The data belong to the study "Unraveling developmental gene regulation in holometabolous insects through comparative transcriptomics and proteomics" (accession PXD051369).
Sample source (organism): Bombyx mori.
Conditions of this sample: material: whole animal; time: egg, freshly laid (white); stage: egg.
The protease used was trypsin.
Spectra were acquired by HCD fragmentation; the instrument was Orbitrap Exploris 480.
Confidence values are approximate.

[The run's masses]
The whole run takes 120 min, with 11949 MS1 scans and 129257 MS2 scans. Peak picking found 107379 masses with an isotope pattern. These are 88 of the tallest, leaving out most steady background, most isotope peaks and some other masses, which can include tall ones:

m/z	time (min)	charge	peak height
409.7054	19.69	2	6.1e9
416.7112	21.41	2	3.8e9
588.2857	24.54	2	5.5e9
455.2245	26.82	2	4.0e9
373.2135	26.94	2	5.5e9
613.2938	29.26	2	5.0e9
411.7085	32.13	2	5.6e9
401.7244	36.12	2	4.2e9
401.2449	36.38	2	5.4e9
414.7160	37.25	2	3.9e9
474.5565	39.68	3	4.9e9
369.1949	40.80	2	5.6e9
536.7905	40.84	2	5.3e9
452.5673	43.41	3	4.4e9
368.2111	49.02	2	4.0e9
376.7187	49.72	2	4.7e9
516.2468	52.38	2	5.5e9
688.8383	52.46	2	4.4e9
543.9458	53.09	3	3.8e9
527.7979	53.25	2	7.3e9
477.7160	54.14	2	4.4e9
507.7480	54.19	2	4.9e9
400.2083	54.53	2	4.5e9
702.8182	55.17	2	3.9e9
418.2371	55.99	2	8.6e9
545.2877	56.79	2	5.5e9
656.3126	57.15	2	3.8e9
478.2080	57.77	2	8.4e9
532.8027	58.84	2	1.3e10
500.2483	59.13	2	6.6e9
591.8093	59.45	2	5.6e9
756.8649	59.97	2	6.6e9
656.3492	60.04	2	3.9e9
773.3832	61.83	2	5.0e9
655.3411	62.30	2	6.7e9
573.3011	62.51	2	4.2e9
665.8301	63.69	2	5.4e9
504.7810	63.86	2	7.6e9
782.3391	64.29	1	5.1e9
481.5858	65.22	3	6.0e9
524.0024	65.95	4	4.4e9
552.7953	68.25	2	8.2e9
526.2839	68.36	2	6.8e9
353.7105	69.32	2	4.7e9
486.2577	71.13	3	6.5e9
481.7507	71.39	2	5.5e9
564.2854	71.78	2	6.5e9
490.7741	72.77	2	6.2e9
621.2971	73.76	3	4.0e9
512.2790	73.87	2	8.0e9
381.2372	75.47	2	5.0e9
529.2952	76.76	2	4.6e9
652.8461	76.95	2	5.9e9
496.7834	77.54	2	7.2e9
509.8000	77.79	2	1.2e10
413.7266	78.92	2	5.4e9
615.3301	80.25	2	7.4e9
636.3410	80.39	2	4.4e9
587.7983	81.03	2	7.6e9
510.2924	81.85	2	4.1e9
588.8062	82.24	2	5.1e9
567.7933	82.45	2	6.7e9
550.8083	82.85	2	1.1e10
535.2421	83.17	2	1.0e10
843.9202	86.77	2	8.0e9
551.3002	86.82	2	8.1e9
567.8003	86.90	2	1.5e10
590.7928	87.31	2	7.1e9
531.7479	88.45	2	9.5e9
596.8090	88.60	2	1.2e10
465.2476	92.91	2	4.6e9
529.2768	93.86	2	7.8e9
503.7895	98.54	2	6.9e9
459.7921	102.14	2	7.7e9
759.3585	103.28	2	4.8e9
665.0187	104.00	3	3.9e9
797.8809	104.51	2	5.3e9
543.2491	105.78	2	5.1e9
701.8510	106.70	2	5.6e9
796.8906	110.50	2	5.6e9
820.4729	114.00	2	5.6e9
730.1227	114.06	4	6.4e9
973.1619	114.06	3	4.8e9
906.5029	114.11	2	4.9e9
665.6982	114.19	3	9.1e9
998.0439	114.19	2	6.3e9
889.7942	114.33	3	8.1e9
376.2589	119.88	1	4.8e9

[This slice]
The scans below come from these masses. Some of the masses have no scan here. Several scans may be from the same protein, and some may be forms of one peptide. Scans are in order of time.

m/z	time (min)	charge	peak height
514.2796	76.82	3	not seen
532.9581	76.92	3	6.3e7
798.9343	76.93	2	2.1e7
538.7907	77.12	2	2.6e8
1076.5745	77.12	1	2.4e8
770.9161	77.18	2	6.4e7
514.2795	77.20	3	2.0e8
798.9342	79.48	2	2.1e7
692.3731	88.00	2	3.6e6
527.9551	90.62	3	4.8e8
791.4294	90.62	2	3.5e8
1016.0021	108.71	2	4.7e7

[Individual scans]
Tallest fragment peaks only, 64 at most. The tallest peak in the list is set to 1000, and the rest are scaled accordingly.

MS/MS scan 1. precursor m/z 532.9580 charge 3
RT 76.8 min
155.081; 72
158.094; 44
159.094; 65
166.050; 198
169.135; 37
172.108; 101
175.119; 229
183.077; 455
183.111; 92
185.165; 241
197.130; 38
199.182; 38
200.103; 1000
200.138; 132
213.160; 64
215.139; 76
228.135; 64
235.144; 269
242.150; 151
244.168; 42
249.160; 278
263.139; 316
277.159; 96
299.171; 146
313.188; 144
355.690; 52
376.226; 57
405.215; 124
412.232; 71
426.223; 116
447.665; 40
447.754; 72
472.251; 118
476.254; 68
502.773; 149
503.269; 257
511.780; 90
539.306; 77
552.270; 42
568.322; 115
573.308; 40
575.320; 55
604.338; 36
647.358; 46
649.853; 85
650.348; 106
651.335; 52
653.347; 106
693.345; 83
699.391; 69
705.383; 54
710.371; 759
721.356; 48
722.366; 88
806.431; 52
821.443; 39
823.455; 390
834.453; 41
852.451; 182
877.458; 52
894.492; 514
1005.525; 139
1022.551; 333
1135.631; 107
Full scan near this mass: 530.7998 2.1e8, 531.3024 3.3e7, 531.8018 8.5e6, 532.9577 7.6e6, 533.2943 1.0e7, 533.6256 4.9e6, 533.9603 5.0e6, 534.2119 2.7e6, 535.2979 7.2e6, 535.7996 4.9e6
Suggested sequence: AQVYIQAIGNLGH(+57.02)R - 75%
From: Vitellogenin (VG, Q27309), if the peptide is right
Identified fragments: 175.119 -> y1; 426.223 -> y3; 539.306 -> y4; 653.347 -> y5; 710.371 -> y6; 355.690 -> y6²⁺; 823.455 -> y7; 412.232 -> y7²⁺; 894.492 -> y8; 447.754 -> y8²⁺; 1022.551 -> y9; 511.780 -> y9²⁺; 1135.631 -> y10; 568.322 -> y10²⁺; 649.853 -> y11²⁺; 699.391 -> y12²⁺; 200.103 -> b2; 299.171 -> b3; 575.320 -> b5; 158.094 -> y1-NH3; 693.345 -> y6-NH3; 806.431 -> y7-NH3; 877.458 -> y8-NH3; 1005.525 -> y9-NH3; 503.269 -> y9-NH3²⁺; 183.077 -> b2-NH3; 172.108 -> a2; 200.138 -> internal QV-CO; 228.135 -> internal QV; 235.144 -> internal VY-CO; 242.150 -> internal IQ; 263.139 -> internal VY; 313.188 -> internal IQA; 376.226 -> internal VYI; 405.215 -> internal YIQ; 476.254 -> internal YIQA

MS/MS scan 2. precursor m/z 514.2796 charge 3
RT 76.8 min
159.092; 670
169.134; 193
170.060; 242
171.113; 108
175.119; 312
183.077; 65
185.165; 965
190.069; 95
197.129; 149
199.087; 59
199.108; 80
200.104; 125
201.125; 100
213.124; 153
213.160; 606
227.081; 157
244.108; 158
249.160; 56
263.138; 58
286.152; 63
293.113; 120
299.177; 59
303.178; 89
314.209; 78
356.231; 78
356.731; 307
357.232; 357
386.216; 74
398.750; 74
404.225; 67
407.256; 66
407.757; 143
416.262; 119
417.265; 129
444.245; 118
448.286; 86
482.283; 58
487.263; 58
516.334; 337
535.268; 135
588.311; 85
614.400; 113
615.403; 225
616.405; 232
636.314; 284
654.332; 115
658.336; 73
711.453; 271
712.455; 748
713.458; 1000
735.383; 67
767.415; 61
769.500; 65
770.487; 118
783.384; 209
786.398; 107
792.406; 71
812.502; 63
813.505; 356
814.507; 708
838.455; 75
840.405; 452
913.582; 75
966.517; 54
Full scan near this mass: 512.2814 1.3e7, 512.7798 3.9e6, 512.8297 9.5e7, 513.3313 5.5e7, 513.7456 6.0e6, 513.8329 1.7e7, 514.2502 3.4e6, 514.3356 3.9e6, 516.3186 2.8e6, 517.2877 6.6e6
Suggested sequence: AQVYIQAIGN(+0.98)LGHR - 85%
From: Vitellogenin (VG, Q27309)
Identified fragments: 175.119 -> y1; 482.283 -> y4; 654.332 -> y6; 767.415 -> y7; 838.455 -> y8; 966.517 -> y9; 200.104 -> b2; 299.177 -> b3; 183.077 -> b2-NH3

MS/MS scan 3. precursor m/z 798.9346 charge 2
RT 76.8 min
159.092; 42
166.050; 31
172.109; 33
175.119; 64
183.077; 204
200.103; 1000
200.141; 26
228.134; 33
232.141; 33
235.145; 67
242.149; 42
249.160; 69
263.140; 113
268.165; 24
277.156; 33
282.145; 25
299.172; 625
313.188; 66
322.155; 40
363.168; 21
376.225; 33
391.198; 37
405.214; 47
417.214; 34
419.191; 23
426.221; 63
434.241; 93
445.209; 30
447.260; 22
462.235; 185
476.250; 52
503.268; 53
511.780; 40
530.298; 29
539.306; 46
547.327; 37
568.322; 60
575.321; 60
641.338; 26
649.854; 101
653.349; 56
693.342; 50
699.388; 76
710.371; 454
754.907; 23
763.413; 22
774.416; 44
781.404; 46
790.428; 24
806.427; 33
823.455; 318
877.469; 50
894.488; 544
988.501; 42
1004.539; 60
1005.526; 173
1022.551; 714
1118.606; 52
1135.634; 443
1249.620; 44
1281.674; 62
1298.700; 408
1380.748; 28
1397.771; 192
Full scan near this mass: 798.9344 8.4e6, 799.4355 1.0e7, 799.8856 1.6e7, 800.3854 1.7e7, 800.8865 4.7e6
Compared with scan 2, the neutral mass is about 56.04 Da heavier. Shared peaks include that scan's b2, b3 and y1. Moved by the same mass: that scan's y6 to 710.371, y7 to 823.455, y8 to 894.488, y9 to 1022.551.
Suggested sequence: AQVYIQAIGNLGH(+57.02)R - 70%
From: Vitellogenin (VG, Q27309), if the peptide is right
Identified fragments: 175.119 -> y1; 426.221 -> y3; 539.306 -> y4; 653.349 -> y5; 710.371 -> y6; 823.455 -> y7; 894.488 -> y8; 1022.551 -> y9; 511.780 -> y9²⁺; 1135.634 -> y10; 568.322 -> y10²⁺; 1298.700 -> y11; 649.854 -> y11²⁺; 1397.771 -> y12; 699.388 -> y12²⁺; 763.413 -> y13²⁺; 200.103 -> b2; 299.172 -> b3; 462.235 -> b4; 575.321 -> b5; 774.416 -> b7; 693.342 -> y6-NH3; 806.427 -> y7-NH3; 877.469 -> y8-NH3; 1005.526 -> y9-NH3; 503.268 -> y9-NH3²⁺; 1118.606 -> y10-NH3; 1281.674 -> y11-NH3; 641.338 -> y11-NH3²⁺; 1380.748 -> y12-NH3; 754.907 -> y13-NH3²⁺; 183.077 -> b2-NH3; 282.145 -> b3-NH3; 445.209 -> b4-NH3; 172.109 -> a2; 434.241 -> a4; 547.327 -> a5; 790.428 -> prec-NH3²⁺; 200.141 -> internal QV-CO; 228.134 -> internal QV; 235.145 -> internal VY-CO; 242.149 -> internal IQ; 249.160 -> internal YI-CO; 263.140 -> internal VY; 277.156 -> internal YI; 313.188 -> internal IQA; 376.225 -> internal VYI; 391.198 -> internal QVY; 405.214 -> internal YIQ; 476.250 -> internal YIQA

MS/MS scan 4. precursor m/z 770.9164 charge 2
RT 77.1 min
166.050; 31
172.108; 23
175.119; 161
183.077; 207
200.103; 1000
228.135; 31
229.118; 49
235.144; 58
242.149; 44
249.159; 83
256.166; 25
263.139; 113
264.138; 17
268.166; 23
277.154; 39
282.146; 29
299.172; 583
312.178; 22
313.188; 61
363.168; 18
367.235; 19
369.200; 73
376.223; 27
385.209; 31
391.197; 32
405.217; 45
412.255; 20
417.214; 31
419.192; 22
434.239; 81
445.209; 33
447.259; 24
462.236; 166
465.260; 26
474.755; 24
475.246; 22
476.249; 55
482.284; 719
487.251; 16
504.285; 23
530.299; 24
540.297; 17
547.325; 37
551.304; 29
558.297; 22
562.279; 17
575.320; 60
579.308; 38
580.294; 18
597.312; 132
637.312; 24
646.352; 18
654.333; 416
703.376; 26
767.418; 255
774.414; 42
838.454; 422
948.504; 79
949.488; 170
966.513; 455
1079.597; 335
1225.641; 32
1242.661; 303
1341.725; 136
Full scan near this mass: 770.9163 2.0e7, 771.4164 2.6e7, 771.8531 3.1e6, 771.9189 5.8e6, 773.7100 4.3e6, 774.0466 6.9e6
The same neutral mass as scan 2, at another charge and at about the same time. The peaks in common include scan 2's b2, b3, y1, y4, y6, y7, y8 and y9.
Suggested sequence: AQVYIQAIGN(+0.98)LGHR - 99%
From: Vitellogenin (VG, Q27309)
Identified fragments: 175.119 -> y1; 312.178 -> y2; 369.200 -> y3; 482.284 -> y4; 597.312 -> y5; 654.333 -> y6; 767.418 -> y7; 838.454 -> y8; 966.513 -> y9; 1079.597 -> y10; 540.297 -> y10²⁺; 1242.661 -> y11; 1341.725 -> y12; 200.103 -> b2; 299.172 -> b3; 462.236 -> b4; 575.320 -> b5; 703.376 -> b6; 774.414 -> b7; 465.260 -> y4-NH3; 637.312 -> y6-NH3; 949.488 -> y9-NH3; 475.246 -> y9-NH3²⁺; 1225.641 -> y11-NH3; 183.077 -> b2-NH3; 282.146 -> b3-NH3; 445.209 -> b4-NH3; 558.297 -> b5-NH3; 172.108 -> a2; 434.239 -> a4; 547.325 -> a5; 228.135 -> internal QV; 229.118 -> internal N(+0.98)L; 235.144 -> internal VY-CO; 242.149 -> internal IQ; 249.159 -> internal YI-CO; 263.139 -> internal VY; 277.154 -> internal YI; 313.188 -> internal IQA; 376.223 -> internal VYI; 391.197 -> internal QVY; 405.217 -> internal YIQ; 476.249 -> internal YIQA; 504.285 -> internal QVYI

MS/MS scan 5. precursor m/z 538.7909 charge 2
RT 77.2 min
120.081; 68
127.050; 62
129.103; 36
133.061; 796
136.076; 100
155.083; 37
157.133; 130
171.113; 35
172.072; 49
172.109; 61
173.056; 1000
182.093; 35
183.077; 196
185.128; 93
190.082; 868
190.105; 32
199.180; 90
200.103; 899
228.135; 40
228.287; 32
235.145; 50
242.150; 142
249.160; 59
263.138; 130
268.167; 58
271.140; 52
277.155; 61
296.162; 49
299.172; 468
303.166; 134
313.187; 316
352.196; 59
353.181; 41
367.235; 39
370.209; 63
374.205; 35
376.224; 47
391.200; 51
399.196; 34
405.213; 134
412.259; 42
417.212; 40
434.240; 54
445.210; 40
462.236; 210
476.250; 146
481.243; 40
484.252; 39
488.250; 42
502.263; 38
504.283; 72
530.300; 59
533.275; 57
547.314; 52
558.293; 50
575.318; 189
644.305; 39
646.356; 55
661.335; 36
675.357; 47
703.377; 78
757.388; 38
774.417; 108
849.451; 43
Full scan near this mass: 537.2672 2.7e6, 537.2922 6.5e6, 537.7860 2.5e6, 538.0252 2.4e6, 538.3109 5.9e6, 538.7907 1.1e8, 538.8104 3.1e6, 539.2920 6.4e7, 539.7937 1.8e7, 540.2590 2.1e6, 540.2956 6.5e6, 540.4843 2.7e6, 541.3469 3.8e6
Relative to scan 2, this peptide measures about 464.25 Da lighter. Recurring here: scan 2's b2 and b3. Shifted by that mass: that scan's y6 to 190.082 (y2 here), y7 to 303.166 (y3 here), y8 to 374.205 (y4 here), y9 to 502.263 (y5 here).
Suggested sequence: AQVYIQAIGN - 99%
From: Vitellogenin (VG, Q27309)
Identified fragments: 133.061 -> y1; 190.082 -> y2; 303.166 -> y3; 374.205 -> y4; 502.263 -> y5; 200.103 -> b2; 299.172 -> b3; 462.236 -> b4; 575.318 -> b5; 703.377 -> b6; 774.417 -> b7; 172.072 -> y2-H2O; 173.056 -> y2-NH3; 182.093 -> b2-H2O; 183.077 -> b2-NH3; 445.210 -> b4-NH3; 558.293 -> b5-NH3; 757.388 -> b7-NH3; 172.109 -> a2; 434.240 -> a4; 157.133 -> internal AI-CO; 171.113 -> internal IG; 185.128 -> internal AI; 228.135 -> internal QV; 235.145 -> internal VY-CO; 242.150 -> internal IQ; 249.160 -> internal YI-CO; 263.138 -> internal VY; 277.155 -> internal YI; 313.187 -> internal IQA; 370.209 -> internal QAIG; 376.224 -> internal VYI; 391.200 -> internal QVY; 405.213 -> internal YIQ; 476.250 -> internal YIQA; 504.283 -> internal QVYI; 136.076 -> imm Y

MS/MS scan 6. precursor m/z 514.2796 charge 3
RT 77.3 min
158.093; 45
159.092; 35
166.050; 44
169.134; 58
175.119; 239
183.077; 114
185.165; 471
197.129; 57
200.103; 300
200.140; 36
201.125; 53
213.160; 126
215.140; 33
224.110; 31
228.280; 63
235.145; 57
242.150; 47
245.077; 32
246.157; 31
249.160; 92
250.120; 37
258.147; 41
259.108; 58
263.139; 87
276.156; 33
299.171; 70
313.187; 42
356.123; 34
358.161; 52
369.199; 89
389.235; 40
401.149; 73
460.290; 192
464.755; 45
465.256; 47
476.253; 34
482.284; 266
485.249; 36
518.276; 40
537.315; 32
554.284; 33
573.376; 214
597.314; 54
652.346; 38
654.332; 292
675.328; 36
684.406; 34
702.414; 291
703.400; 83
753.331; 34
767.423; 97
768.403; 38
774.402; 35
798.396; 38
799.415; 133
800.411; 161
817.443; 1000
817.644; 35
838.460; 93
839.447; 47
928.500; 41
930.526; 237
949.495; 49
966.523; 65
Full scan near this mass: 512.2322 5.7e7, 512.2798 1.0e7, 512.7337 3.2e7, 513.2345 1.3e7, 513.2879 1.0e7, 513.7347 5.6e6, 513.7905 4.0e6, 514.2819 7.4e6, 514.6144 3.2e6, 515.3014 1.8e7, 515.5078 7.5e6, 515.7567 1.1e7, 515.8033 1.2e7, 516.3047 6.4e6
The same precursor as scan 2. Recurring here: that scan's b2, b3, y1, y4, y6, y7, y8 and y9.
Suggested sequence: AQVYIQAIGN(+0.98)LGHR - 99%
From: Vitellogenin (VG, Q27309)
Identified fragments: 175.119 -> y1; 369.199 -> y3; 482.284 -> y4; 597.314 -> y5; 654.332 -> y6; 767.423 -> y7; 838.460 -> y8; 966.523 -> y9; 200.103 -> b2; 299.171 -> b3; 158.093 -> y1-NH3; 465.256 -> y4-NH3; 949.495 -> y9-NH3; 183.077 -> b2-NH3; 242.150 -> internal AIG; 313.187 -> internal IQA; 476.253 -> internal YIQA

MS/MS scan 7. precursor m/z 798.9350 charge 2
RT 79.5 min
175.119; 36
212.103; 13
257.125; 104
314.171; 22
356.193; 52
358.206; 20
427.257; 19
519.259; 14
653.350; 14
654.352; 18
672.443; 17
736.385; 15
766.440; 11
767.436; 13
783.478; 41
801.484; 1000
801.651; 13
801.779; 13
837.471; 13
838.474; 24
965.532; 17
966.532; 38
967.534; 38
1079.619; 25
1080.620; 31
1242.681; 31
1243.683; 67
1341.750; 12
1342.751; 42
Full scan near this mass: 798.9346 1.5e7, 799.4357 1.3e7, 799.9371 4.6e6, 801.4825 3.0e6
Suggested sequence: (+57.02)-AQVYIQAIGNLGHR - 40%
From: Vitellogenin (VG, Q27309), if the peptide is right
Identified fragments: 175.119 -> y1; 653.350 -> y6; 766.440 -> y7; 837.471 -> y8; 965.532 -> y9; 257.125 -> b2; 356.193 -> b3; 519.259 -> b4

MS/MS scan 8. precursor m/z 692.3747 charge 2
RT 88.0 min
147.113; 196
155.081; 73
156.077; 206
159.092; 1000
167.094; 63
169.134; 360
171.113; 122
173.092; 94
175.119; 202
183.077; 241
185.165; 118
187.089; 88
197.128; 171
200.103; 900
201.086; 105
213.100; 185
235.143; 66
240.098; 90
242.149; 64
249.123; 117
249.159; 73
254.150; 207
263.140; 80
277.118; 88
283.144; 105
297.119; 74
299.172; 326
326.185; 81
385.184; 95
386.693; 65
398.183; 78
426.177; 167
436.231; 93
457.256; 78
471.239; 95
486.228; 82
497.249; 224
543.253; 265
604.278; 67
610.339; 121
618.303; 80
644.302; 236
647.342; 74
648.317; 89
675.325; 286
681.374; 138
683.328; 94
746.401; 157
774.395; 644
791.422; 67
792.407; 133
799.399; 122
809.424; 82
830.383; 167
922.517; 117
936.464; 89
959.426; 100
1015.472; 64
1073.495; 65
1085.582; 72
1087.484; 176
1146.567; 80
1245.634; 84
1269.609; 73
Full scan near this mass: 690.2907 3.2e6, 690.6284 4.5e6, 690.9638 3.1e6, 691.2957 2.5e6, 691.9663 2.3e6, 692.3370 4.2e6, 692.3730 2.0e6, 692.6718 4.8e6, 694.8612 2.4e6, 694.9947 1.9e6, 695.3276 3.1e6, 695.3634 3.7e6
Relative to scan 5, the neutral mass is about 307.17 Da heavier. Recurring here: scan 5's b2 and b3. Shifted by that mass: scan 5's y2 to 497.249 (y5 here), y3 to 610.339 (y6 here), y4 to 681.374 (y7 here), y5 to 809.424 (y8 here).
Suggested sequence: AQVYIQAIGNLGH - 99%
From: Vitellogenin (VG, Q27309)
Identified fragments: 156.077 -> y1; 213.100 -> y2; 326.185 -> y3; 497.249 -> y5; 610.339 -> y6; 681.374 -> y7; 809.424 -> y8; 922.517 -> y9; 1085.582 -> y10; 200.103 -> b2; 299.172 -> b3; 792.407 -> y8-NH3; 183.077 -> b2-NH3

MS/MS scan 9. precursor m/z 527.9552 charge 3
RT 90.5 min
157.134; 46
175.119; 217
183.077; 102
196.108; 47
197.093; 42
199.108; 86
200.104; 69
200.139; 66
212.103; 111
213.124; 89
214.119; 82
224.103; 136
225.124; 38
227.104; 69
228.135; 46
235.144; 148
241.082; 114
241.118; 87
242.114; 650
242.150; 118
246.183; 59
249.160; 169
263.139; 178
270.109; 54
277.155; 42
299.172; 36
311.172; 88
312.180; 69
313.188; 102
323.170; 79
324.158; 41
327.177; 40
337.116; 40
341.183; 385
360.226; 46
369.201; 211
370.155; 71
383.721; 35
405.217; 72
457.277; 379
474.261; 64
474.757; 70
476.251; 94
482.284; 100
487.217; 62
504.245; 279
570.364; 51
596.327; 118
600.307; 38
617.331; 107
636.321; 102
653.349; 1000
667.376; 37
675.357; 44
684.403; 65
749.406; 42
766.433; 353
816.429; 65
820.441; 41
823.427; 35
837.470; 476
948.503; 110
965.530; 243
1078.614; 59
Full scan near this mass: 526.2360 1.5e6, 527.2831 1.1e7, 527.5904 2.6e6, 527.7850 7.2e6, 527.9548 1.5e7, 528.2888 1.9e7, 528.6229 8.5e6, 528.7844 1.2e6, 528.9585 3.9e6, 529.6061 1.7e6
Compared with scan 4, the neutral mass is about 41.03 Da heavier. Recurring here: that scan's y1, y2, y3 and y4.
Suggested sequence: (+42.01)-AQVYIQAIGNLGHR - 80%
From: Vitellogenin (VG, Q27309), if the peptide is right
Identified fragments: 175.119 -> y1; 312.180 -> y2; 369.201 -> y3; 482.284 -> y4; 596.327 -> y5; 653.349 -> y6; 327.177 -> y6²⁺; 766.433 -> y7; 383.721 -> y7²⁺; 837.470 -> y8; 965.530 -> y9; 1078.614 -> y10; 242.114 -> b2; 341.183 -> b3; 504.245 -> b4; 617.331 -> b5; 816.429 -> b7; 636.321 -> y6-NH3; 749.406 -> y7-NH3; 820.441 -> y8-NH3; 948.503 -> y9-NH3; 474.757 -> y9-NH3²⁺; 224.103 -> b2-H2O; 323.170 -> b3-H2O; 324.158 -> b3-NH3; 487.217 -> b4-NH3; 600.307 -> b5-NH3; 214.119 -> a2; 313.188 -> a3; 476.251 -> a4; 200.104 -> internal QA; 200.139 -> internal QV-CO; 228.135 -> internal QV; 235.144 -> internal VY-CO; 242.150 -> internal IQ; 249.160 -> internal YI-CO; 263.139 -> internal VY; 277.155 -> internal YI; 405.217 -> internal YIQ

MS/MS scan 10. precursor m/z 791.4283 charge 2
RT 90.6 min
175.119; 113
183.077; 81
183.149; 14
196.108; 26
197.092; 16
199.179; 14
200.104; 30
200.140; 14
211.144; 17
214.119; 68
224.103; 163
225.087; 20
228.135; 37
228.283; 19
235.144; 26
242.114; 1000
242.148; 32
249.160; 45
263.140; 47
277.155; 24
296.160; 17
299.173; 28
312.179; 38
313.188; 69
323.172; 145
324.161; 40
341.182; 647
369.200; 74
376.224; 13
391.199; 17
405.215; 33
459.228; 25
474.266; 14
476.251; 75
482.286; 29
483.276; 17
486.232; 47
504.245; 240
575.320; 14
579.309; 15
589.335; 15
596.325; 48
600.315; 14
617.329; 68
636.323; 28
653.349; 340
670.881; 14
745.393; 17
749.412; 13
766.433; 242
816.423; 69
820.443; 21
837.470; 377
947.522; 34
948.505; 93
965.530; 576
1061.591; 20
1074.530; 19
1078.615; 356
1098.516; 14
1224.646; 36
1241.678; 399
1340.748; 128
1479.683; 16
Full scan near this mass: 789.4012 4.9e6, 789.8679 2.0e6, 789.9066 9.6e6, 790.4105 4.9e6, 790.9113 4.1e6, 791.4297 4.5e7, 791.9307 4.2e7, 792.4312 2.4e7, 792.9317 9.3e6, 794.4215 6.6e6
Against scan 4, the neutral mass is about 41.02 Da heavier. Recurring here: scan 4's y1, y2, y3 and y4.
Suggested sequence: (+42.01)-AQVYIQAIGNLGHR - 80%
From: Vitellogenin (VG, Q27309), if the peptide is right
Identified fragments: 175.119 -> y1; 312.179 -> y2; 369.200 -> y3; 482.286 -> y4; 596.325 -> y5; 653.349 -> y6; 766.433 -> y7; 837.470 -> y8; 965.530 -> y9; 1078.615 -> y10; 1241.678 -> y11; 1340.748 -> y12; 670.881 -> y12²⁺; 242.114 -> b2; 341.182 -> b3; 504.245 -> b4; 617.329 -> b5; 745.393 -> b6; 816.423 -> b7; 636.323 -> y6-NH3; 749.412 -> y7-NH3; 820.443 -> y8-NH3; 948.505 -> y9-NH3; 1061.591 -> y10-NH3; 1224.646 -> y11-NH3; 224.103 -> b2-H2O; 225.087 -> b2-NH3; 323.172 -> b3-H2O; 486.232 -> b4-H2O; 214.119 -> a2; 313.188 -> a3; 476.251 -> a4; 589.335 -> a5; 200.104 -> internal QA; 200.140 -> internal QV-CO; 228.135 -> internal QV; 235.144 -> internal VY-CO; 249.160 -> internal YI-CO; 263.140 -> internal VY; 277.155 -> internal YI; 376.224 -> internal VYI; 391.199 -> internal QVY; 405.215 -> internal YIQ

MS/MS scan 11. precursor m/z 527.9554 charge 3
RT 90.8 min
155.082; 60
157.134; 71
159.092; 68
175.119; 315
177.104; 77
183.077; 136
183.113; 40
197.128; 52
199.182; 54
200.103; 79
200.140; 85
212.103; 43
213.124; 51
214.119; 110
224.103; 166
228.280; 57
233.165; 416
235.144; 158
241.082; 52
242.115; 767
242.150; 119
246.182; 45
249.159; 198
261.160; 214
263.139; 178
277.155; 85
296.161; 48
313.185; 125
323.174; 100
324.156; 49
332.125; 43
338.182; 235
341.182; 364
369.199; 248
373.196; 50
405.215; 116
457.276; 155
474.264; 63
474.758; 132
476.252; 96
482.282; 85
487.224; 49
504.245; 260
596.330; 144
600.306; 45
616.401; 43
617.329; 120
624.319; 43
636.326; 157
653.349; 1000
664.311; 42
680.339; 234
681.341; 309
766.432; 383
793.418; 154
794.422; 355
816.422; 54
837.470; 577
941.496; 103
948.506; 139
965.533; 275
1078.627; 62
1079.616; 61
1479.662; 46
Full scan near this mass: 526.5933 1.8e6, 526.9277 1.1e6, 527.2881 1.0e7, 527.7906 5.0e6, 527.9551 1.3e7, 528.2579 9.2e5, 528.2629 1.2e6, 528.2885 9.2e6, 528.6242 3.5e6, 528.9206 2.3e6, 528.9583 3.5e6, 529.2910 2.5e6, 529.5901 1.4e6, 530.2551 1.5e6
Relative to scan 4, this peptide measures about 41.03 Da heavier. Recurring here: scan 4's y1, y3 and y4.
Suggested sequence: (+42.01)-AQVYIQAIGNLGHR - 80%
From: Vitellogenin (VG, Q27309), if the peptide is right
Identified fragments: 175.119 -> y1; 369.199 -> y3; 482.282 -> y4; 596.330 -> y5; 653.349 -> y6; 766.432 -> y7; 837.470 -> y8; 965.533 -> y9; 1078.627 -> y10; 242.115 -> b2; 341.182 -> b3; 504.245 -> b4; 617.329 -> b5; 816.422 -> b7; 636.326 -> y6-NH3; 948.506 -> y9-NH3; 474.758 -> y9-NH3²⁺; 224.103 -> b2-H2O; 323.174 -> b3-H2O; 324.156 -> b3-NH3; 487.224 -> b4-NH3; 600.306 -> b5-NH3; 214.119 -> a2; 313.185 -> a3; 476.252 -> a4; 200.103 -> internal QA; 235.144 -> internal VY-CO; 242.150 -> internal IQ; 249.159 -> internal YI-CO; 263.139 -> internal VY; 277.155 -> internal YI; 405.215 -> internal YIQ

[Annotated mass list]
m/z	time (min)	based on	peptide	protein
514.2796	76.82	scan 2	AQVYIQAIGN(+0.98)LGHR	VG
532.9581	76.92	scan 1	AQVYIQAIGNLGH(+57.02)R (uncertain)	VG, if the peptide is right
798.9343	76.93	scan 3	AQVYIQAIGNLGH(+57.02)R (uncertain)	VG, if the peptide is right
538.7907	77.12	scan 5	AQVYIQAIGN	VG
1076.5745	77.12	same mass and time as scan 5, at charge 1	AQVYIQAIGN	VG
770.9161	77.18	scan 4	AQVYIQAIGN(+0.98)LGHR	VG
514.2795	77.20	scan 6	AQVYIQAIGN(+0.98)LGHR	VG
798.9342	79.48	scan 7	(+57.02)-AQVYIQAIGNLGHR (only a guess)	VG, if the peptide is right
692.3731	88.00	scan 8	AQVYIQAIGNLGH	VG
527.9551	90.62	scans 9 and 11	(+42.01)-AQVYIQAIGNLGHR (uncertain)	VG, if the peptide is right
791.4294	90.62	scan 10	(+42.01)-AQVYIQAIGNLGHR (uncertain)	VG, if the peptide is right
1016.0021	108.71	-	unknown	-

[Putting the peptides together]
- Scans 2, 4, 5, 6 and 8: 3 peptides of Vitellogenin (VG, Q27309). These scans cover residues 634-647 of its 1782 residues. Scans 1, 3, 7, 9, 10 and 11 may belong here too.